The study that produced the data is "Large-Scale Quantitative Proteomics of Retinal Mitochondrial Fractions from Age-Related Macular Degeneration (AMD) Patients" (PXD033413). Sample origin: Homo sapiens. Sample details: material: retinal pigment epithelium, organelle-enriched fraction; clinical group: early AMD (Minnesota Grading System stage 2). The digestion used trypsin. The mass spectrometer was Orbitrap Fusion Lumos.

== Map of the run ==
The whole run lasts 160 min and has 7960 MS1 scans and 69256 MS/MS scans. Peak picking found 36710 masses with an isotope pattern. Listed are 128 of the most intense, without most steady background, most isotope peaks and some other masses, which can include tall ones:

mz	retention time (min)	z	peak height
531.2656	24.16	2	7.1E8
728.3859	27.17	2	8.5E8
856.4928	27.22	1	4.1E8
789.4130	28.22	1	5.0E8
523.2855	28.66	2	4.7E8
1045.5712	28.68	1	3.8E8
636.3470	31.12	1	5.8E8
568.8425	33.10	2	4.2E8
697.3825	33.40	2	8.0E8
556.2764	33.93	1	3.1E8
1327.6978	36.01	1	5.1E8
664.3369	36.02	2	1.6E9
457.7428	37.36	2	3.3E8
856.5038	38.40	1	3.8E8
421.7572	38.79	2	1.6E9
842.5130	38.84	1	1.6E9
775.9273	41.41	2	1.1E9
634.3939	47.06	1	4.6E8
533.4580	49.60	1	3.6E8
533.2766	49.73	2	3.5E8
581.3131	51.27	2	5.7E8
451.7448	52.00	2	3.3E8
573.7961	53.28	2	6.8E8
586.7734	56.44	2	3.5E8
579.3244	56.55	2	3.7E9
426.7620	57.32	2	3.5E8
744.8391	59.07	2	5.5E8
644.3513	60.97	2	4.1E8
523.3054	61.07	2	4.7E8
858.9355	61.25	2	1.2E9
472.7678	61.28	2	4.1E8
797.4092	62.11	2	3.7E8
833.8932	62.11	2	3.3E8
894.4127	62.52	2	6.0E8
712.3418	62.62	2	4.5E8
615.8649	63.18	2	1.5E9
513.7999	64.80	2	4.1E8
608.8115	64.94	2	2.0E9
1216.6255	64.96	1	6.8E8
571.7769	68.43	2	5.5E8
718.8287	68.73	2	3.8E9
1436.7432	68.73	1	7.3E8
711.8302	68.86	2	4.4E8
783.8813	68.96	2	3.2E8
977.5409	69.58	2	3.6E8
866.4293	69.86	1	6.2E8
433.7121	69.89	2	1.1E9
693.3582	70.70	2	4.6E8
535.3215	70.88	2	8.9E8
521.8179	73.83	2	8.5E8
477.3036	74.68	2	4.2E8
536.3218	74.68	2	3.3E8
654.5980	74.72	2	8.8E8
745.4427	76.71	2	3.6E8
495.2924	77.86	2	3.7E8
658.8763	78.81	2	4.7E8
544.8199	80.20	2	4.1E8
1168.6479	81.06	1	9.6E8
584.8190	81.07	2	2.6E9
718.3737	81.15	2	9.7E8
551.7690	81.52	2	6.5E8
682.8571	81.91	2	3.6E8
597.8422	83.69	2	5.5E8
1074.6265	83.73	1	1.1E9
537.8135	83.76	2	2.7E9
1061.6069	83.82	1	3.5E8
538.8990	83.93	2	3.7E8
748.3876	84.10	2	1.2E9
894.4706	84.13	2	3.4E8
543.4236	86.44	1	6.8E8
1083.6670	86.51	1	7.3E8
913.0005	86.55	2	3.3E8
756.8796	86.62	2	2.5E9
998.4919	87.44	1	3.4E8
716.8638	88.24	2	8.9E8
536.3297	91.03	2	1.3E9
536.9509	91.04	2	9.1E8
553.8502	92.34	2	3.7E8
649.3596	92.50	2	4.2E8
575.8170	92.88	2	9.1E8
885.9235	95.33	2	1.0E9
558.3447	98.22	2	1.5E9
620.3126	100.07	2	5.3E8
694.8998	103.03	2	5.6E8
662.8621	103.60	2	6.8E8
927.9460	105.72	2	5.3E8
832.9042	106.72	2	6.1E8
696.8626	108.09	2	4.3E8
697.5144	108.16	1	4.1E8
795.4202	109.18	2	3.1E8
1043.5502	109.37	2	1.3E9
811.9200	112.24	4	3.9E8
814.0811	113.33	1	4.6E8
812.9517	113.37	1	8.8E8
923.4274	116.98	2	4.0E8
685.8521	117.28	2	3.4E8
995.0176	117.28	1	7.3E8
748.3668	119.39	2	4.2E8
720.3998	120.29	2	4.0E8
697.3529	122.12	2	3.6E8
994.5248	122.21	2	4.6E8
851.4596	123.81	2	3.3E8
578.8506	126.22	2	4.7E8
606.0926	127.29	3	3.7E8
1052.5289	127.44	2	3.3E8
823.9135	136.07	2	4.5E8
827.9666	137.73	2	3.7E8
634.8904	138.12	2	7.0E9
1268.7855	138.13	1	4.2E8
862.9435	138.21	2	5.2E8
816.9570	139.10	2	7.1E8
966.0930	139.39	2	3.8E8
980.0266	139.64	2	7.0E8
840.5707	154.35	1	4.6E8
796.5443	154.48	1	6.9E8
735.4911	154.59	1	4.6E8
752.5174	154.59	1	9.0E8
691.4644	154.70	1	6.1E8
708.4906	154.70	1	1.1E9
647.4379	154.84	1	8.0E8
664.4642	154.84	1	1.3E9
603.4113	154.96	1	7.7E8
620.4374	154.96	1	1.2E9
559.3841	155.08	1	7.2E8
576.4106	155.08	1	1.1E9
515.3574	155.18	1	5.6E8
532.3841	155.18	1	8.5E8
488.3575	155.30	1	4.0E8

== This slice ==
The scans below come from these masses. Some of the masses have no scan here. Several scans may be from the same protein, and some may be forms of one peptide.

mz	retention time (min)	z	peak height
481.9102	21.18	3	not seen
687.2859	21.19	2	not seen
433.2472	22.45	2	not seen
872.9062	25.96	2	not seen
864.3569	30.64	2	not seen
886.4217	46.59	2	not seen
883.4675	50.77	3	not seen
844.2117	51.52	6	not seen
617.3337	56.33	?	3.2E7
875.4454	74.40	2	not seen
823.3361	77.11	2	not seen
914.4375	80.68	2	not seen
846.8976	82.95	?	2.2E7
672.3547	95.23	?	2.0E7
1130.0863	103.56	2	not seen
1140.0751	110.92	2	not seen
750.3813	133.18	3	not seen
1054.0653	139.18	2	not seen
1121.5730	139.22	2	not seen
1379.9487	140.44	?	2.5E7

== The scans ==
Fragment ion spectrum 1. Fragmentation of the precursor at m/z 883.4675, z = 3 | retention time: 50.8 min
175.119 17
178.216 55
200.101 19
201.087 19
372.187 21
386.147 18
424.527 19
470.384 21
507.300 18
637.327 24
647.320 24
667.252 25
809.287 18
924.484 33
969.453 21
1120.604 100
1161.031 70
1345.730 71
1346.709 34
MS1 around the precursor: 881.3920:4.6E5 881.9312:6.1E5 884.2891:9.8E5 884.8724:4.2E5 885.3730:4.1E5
Interpreted peaks: none made
Match: unknown
A peptide near this m/z would explain some peaks: NKEPPAPAQQLQPQPVAVQGPEPAR (3+, m/z 883.13): y1 at 175.119, b3 at 372.187, b6 at 637.327, y9 at 924.484, y11 at 1120.604, y13 at 1345.730

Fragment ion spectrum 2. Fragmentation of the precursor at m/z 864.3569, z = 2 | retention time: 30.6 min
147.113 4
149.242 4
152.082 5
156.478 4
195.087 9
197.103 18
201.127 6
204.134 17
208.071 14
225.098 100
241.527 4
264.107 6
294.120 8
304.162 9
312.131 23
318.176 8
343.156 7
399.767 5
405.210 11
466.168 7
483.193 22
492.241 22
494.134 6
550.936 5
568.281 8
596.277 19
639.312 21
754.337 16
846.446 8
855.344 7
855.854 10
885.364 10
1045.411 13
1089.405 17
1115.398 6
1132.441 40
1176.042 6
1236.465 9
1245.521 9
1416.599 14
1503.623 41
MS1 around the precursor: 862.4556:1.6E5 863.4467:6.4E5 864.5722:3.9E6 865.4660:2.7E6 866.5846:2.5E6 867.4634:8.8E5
Interpreted peaks: y1 at 147.113, a2 at 197.103, y2 at 204.134, b2 at 225.098, b3-H2O at 294.120, b3 at 312.131, y3 at 318.176, y4 at 405.210, b5-NH3 at 466.168, b5 at 483.193, y5 at 492.241, internal-SC[+57.0215]MD at 494.134, a6 at 568.281, b6 at 596.277, y6 at 639.312, y7 at 754.337, precursor-H2O^2+ at 855.344, precursor-NH3^2+ at 855.854, y8 at 885.364, y9 at 1045.411, b10 at 1089.405, y10-NH3 at 1115.398, y10 at 1132.441, b11 at 1236.465, y11 at 1245.521, y13 at 1416.599, y14 at 1503.623
Match: SHSGNISC[+57.0215]MDFSSNGK
Conf.: 99%

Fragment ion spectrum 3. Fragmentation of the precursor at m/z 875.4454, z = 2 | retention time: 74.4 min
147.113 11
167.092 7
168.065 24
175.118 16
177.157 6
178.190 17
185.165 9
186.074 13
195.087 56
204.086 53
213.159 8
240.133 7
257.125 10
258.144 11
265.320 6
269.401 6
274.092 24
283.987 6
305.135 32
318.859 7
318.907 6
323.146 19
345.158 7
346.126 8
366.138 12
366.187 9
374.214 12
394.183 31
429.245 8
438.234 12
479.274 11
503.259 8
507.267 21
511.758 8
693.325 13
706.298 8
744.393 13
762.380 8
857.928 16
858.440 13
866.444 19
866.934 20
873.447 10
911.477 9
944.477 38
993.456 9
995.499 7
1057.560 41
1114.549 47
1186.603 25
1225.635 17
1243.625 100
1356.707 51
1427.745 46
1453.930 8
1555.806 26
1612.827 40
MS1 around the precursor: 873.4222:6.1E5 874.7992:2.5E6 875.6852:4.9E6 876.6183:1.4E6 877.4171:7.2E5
Interpreted peaks: a2 at 167.092, y1 at 175.118, b2 at 195.087, internal-GQA at 257.125, b3-H2O at 305.135, b3 at 323.146, a4 at 366.187, y3 at 374.214, b4 at 394.183, a5 at 479.274, y4 at 503.259, b5 at 507.267, b7 at 693.325, y6 at 744.393, precursor-H2O^2+ at 866.444, precursor-NH3^2+ at 866.934, y7 at 873.447, y8 at 944.477, y9 at 1057.560, y10 at 1186.603, y11 at 1243.625, y12 at 1356.707, y13 at 1427.745, y14 at 1555.806, y15 at 1612.827
Match: HGQALGELAEQLEQAR
Conf.: 99%

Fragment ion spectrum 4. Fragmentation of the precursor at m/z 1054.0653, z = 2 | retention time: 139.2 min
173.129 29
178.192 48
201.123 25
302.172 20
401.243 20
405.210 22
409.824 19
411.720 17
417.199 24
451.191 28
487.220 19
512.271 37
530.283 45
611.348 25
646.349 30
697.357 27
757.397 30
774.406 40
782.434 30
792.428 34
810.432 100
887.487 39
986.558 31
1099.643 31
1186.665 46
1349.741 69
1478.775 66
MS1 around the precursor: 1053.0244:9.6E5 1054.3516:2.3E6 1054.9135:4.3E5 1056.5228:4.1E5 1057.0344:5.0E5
Interpreted peaks: a2 at 173.129, b2 at 201.123, b3 at 302.172, y4 at 405.210, b4 at 417.199, b5-H2O at 512.271, b5 at 530.283, b6-H2O at 611.348, y6 at 646.349, y7-NH3 at 757.397, y7 at 774.406, y8 at 887.487, y9 at 986.558, y10 at 1099.643, y11 at 1186.665, y12 at 1349.741, y13 at 1478.775
Match: TVTDLVEYSIVIQQLSNGK
Conf.: 99%

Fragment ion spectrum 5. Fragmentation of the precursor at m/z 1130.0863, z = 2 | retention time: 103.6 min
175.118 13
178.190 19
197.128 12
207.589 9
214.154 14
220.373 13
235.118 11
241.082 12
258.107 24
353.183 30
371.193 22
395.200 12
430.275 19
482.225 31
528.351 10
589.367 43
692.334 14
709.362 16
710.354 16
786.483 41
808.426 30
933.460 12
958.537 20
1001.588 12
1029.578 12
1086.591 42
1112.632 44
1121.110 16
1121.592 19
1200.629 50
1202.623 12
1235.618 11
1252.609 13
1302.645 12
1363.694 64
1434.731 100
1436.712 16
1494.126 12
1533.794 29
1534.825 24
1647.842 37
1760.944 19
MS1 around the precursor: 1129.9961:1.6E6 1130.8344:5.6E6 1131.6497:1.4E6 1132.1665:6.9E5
Interpreted peaks: y1 at 175.118, a2 at 214.154, internal-QE at 258.107, b3-NH3 at 353.183, internal-LQE at 371.193, y4 at 430.275, b4-NH3 at 482.225, b6-NH3 at 709.362, y8 at 786.483, b7-NH3 at 808.426, y10 at 958.537, y11 at 1029.578, y12 at 1086.591, precursor-NH3^2+ at 1121.592, y13 at 1200.629, y14 at 1363.694, y15 at 1434.731, y16 at 1533.794, y17 at 1647.842, y18 at 1760.944
Match: QLQELNVAYNGAGDTAALALAR
Conf.: 99%

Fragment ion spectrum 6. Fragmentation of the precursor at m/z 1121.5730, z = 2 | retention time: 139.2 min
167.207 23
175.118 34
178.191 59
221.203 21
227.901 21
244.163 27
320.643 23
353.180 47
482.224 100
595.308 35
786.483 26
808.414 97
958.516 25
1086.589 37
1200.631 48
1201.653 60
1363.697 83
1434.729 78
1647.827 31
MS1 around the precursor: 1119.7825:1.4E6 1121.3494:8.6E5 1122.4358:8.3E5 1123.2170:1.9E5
Relative to scan 5, this peptide measures about 17.03 Da lighter. Shared peaks include that scan's y1, y8, y10, y12, y13, y14, y15 and y17.
Interpreted peaks: y1 at 175.118, b3 at 353.180, b4 at 482.224, b5 at 595.308, y8 at 786.483, b7 at 808.414, y10 at 958.516, y12 at 1086.589, y13 at 1200.631, y14 at 1363.697, y15 at 1434.729, y17 at 1647.827
Match: [-17.0265]-QLQELNVAYNGAGDTAALALAR
Conf.: 90%

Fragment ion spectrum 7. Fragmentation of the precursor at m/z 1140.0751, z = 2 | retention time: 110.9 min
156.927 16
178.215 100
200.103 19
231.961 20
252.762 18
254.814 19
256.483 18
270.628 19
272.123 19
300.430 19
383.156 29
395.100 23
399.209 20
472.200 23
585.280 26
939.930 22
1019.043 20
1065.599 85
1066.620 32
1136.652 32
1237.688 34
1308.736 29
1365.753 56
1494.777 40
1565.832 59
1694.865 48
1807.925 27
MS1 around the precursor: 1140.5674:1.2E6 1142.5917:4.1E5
Interpreted peaks: b3 at 272.123, b4-H2O at 383.156, y3 at 399.209, b5 at 472.200, b6 at 585.280, y9 at 1065.599, y10 at 1136.652, y11 at 1237.688, y12 at 1308.736, y13 at 1365.753, y14 at 1494.777, y15 at 1565.832, y16 at 1694.865, y17 at 1807.925
Match: EAAEAIEAEGATAPLTELLHSR
Conf.: 99%

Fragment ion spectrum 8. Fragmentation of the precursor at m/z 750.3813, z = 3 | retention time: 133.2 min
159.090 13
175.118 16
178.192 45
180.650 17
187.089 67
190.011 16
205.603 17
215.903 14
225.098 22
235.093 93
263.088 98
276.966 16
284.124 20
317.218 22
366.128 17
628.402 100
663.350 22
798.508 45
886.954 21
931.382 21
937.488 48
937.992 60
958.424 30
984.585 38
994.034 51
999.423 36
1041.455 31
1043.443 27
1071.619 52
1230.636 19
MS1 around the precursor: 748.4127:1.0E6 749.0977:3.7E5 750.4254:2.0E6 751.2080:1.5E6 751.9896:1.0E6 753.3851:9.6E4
Interpreted peaks: imm W at 159.090, internal-HS at 225.098, a2 at 235.093, b2 at 263.088, y3 at 317.218, y6 at 628.402, y8 at 798.508, y17^2+ at 937.488, y17^2+ 13C at 937.992, y9 at 984.585, y18^2+ at 994.034, y10 at 1071.619
Match: MMITSQDVLHSWAVPTLGLK + a sodium ion in place of a proton (+21.982 Da) (site open)
Conf.: 40%

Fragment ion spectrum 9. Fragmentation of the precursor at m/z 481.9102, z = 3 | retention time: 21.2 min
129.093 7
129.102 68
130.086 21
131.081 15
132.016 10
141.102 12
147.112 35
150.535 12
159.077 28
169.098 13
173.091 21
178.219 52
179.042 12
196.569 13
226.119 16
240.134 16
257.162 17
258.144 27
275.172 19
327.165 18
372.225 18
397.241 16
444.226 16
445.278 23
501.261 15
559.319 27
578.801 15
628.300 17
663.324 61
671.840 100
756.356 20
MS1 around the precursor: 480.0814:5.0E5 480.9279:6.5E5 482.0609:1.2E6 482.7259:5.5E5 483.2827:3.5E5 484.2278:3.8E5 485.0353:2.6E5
Interpreted peaks: y1-H2O at 129.102, y1-NH3 at 130.086, a2 at 131.081, y1 at 147.112, b2 at 159.077, y2-H2O at 257.162, y2-NH3 at 258.144, y2 at 275.172, b4 at 444.226, y4 at 445.278, y5 at 559.319, y10^2+ at 578.801, b6 at 628.300, y12-NH3^2+ at 663.324, y12^2+ at 671.840, b7 at 756.356
Match: TGERPSQENGIQK
Conf.: 99%

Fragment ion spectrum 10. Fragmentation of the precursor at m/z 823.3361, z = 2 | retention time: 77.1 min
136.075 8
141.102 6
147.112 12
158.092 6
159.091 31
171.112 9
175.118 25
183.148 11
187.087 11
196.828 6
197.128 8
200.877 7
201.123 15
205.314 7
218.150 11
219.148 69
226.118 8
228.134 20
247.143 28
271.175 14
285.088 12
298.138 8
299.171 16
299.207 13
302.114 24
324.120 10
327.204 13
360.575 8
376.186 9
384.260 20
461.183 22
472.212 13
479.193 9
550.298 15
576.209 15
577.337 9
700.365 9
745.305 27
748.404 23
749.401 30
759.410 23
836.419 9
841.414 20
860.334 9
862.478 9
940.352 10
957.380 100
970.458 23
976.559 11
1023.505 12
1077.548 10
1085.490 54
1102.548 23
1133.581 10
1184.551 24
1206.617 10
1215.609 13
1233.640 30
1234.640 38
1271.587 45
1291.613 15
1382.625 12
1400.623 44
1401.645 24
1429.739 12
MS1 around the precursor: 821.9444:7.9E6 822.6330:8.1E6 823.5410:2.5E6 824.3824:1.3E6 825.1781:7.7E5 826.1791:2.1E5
Interpreted peaks: imm Y at 136.075, y1-NH3 at 158.092, imm W at 159.091, y1 at 175.118, b3 at 461.183, y3 at 472.212, y8^2+ at 479.193, b4 at 576.209, y6 at 745.305, y7 at 860.334, y8-NH3 at 940.352, y8 at 957.380
Match: [-17.0265]-QYWDIPDGTDC[+57.0215]HR
Conf.: 99%
Probable co-eluting peptide: FVESVDEYQFVER (2+, m/z 823.89): b2 at 247.143, b3 at 376.186, y4 at 550.298, y7 at 970.458, y8 at 1085.490, y10 at 1271.587

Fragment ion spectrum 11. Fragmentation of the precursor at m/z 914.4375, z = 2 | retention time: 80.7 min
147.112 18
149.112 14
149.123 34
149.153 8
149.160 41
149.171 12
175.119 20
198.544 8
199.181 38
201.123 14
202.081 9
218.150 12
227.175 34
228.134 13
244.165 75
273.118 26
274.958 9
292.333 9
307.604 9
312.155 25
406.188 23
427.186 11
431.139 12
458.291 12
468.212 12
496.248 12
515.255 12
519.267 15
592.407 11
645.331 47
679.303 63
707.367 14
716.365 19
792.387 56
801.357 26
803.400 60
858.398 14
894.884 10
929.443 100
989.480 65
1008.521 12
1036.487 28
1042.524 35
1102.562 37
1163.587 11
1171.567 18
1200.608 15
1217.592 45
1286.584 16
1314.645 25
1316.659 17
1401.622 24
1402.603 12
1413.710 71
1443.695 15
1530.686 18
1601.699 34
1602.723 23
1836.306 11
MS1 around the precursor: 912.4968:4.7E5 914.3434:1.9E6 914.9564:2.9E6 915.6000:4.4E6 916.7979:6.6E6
Interpreted peaks: y1 at 175.119, a2 at 199.181, b2 at 227.175, y3 at 406.188, internal-AEDD at 431.139, y4 at 519.267, y5 at 679.303, y6 at 792.387, y13^2+ at 801.357, y7 at 929.443, b9 at 1036.487, y8 at 1042.524, y9 at 1171.567, y10 at 1286.584, y11 at 1401.622, y12 at 1530.686, y13 at 1601.699
Match: LLAEDDELHLC[+57.0215]LAC[+57.0215]R
Conf.: 99%

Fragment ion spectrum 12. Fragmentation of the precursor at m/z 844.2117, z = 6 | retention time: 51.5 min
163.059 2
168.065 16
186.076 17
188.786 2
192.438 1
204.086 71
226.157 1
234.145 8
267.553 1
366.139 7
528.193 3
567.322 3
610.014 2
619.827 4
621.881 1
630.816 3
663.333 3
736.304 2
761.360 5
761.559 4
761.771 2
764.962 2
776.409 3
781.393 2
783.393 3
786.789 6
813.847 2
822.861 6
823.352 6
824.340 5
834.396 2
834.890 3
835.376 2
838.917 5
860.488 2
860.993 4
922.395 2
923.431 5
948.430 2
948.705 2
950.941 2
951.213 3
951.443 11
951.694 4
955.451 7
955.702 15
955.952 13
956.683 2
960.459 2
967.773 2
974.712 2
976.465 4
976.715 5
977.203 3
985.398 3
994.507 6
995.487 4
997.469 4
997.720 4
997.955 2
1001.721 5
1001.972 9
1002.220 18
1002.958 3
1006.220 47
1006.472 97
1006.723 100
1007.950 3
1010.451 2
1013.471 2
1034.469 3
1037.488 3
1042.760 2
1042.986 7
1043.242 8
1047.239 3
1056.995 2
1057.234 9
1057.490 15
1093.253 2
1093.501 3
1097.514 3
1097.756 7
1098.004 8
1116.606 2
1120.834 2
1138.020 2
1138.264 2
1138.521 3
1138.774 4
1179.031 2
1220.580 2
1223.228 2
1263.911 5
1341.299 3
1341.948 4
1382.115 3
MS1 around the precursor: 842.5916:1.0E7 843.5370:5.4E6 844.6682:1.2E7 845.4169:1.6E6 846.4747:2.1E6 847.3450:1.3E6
Interpreted peaks: ox HexNAc-2H2O at 168.065, ox HexNAc-H2O at 186.076, ox HexNAc at 204.086, y2 at 234.145, ox HexHexNAc at 366.139, ox Hex2HexNAc at 528.193, b5 at 567.322, b11^2+ at 619.827, y11^2+ at 630.816, y6 at 663.333, y13-NH3^2+ at 761.360, y7 at 776.409, b14^2+ at 781.393, b7 at 783.393, Y1+Fuc^5+ at 834.396, b15^2+ at 838.917, y16^2+ at 950.941, b17-NH3^2+ at 951.443, Y0^4+ at 955.451, Y0^4+ 13C at 955.702, Y0^4+ 13C2 at 955.952, y9 at 994.507, Y1^4+ at 1006.220, y17-NH3^2+ at 1006.472, Y2^4+ at 1056.995, Y2+Fuc^4+ at 1093.501, Y3^4+ at 1097.514, Y3^4+ 13C at 1097.756, Y3^4+ 13C2 at 1098.004, Y4^4+ at 1138.020, Y4^4+ 13C at 1138.264, Y4^4+ 13C2 at 1138.521, Y4^4+ 13C3 at 1138.774, Y1^3+ at 1341.299
Match: VVRPDSELGERPPEDN[+1241.4545]QSFQYDHEAFLGKEDSK
Conf.: 90%

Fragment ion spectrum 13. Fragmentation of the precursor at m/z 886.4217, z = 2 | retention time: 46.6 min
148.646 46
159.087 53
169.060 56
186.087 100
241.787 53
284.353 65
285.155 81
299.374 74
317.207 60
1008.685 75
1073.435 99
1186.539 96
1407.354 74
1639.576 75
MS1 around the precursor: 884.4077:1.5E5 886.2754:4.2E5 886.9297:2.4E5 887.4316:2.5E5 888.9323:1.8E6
Interpreted peaks: b2-NH3 at 169.060, b2 at 186.087, b3 at 285.155, y9 at 1073.435, y10 at 1186.539
Match: GQVLSTINTNQMNNTH
Conf.: 90%

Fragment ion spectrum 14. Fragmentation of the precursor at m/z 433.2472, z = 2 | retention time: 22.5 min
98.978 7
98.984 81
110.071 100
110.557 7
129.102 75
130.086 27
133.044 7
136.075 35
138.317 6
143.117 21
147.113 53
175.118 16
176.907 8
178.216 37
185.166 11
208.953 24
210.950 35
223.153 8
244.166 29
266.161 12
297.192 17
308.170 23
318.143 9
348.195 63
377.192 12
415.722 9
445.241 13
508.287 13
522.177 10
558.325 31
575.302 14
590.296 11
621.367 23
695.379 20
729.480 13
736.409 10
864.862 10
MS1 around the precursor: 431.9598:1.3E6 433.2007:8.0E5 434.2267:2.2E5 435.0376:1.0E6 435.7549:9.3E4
Interpreted peaks: imm H at 110.071, y1-H2O at 129.102, y1-NH3 at 130.086, a2 at 143.117, y1 at 147.113, y2 at 244.166, b3 at 308.170, y6^2+ at 348.195, y4 at 445.241, b5 at 508.287, y5 at 558.325, y6 at 695.379
Match: AVHISNPK
Conf.: 99%

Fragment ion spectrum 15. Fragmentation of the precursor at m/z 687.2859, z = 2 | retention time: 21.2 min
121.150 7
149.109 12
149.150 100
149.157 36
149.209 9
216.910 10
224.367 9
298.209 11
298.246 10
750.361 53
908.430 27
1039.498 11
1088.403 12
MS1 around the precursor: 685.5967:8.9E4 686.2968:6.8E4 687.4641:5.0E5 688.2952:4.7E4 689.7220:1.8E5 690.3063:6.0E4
Interpreted peaks: y8 at 750.361, y10 at 908.430
Match: SSMC[+57.0215]SAPSSSSSAK
Conf.: 60%

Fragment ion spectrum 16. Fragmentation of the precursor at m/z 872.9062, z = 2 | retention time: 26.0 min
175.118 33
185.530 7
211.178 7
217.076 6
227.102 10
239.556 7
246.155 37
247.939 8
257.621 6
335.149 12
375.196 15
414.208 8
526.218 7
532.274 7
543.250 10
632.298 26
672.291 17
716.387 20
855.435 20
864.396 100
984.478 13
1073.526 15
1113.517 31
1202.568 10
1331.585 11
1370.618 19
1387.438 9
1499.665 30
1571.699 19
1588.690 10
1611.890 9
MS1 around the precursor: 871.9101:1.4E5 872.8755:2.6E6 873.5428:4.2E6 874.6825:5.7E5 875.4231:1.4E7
Interpreted peaks: y1 at 175.118, y2 at 246.155, y3 at 375.196, b3 at 414.208, b4-NH3 at 526.218, b4 at 543.250, y6 at 632.298, b5 at 672.291, precursor-NH3^2+ at 864.396, b9 at 984.478, y11 at 1073.526, b10 at 1113.517, y12 at 1202.568, y13 at 1331.585, b13 at 1370.618, b14 at 1499.665, y15-NH3 at 1571.699, y15 at 1588.690
Match: RQEEEAGALEAGEEAR
Conf.: 99%

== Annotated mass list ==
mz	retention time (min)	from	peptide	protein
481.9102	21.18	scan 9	TGERPSQENGIQK	OSBPL2
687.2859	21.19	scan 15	SSMC[+57.0215]SAPSSSSSAK (uncertain)	MTSS2, if the peptide is right
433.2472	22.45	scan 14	AVHISNPK	FARSB
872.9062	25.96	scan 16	RQEEEAGALEAGEEAR	MYH14
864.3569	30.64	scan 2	SHSGNISC[+57.0215]MDFSSNGK	TBL2
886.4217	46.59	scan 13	GQVLSTINTNQMNNTH	TBL2
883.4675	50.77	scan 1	no label	-
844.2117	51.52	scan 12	VVRPDSELGERPPEDN[+1241.4545]QSFQYDHEAFLGKEDSK	RCN1
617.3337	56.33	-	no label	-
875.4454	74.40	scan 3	HGQALGELAEQLEQAR	MYH14
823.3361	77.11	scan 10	[-17.0265]-QYWDIPDGTDC[+57.0215]HR	NDUFA11
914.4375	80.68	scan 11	LLAEDDELHLC[+57.0215]LAC[+57.0215]R	HSD17B7
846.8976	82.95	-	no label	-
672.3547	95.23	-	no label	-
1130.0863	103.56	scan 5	QLQELNVAYNGAGDTAALALAR	NLRX1
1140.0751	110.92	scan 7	EAAEAIEAEGATAPLTELLHSR	CTNNB1
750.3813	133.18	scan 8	MMITSQDVLHSWAVPTLGLK with a sodium ion in place of a proton (+21.982 Da); the site is not settled (only a guess)	MT-CO2, if the peptide is right
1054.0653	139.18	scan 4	TVTDLVEYSIVIQQLSNGK	DDOST
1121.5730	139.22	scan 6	[-17.0265]-QLQELNVAYNGAGDTAALALAR	NLRX1
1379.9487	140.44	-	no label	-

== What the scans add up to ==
- Scans 2 and 13: 2 peptides of Transducin beta-like protein 2 (TBL2, Q9Y4P3). These scans cover residues 88-103 and 219-234 of its 447 residues.
- Scans 3 and 16: 2 peptides of Myosin-14 (MYH14, Q7Z406). These scans cover residues 1218-1233 and 1396-1411 of its 1995 residues.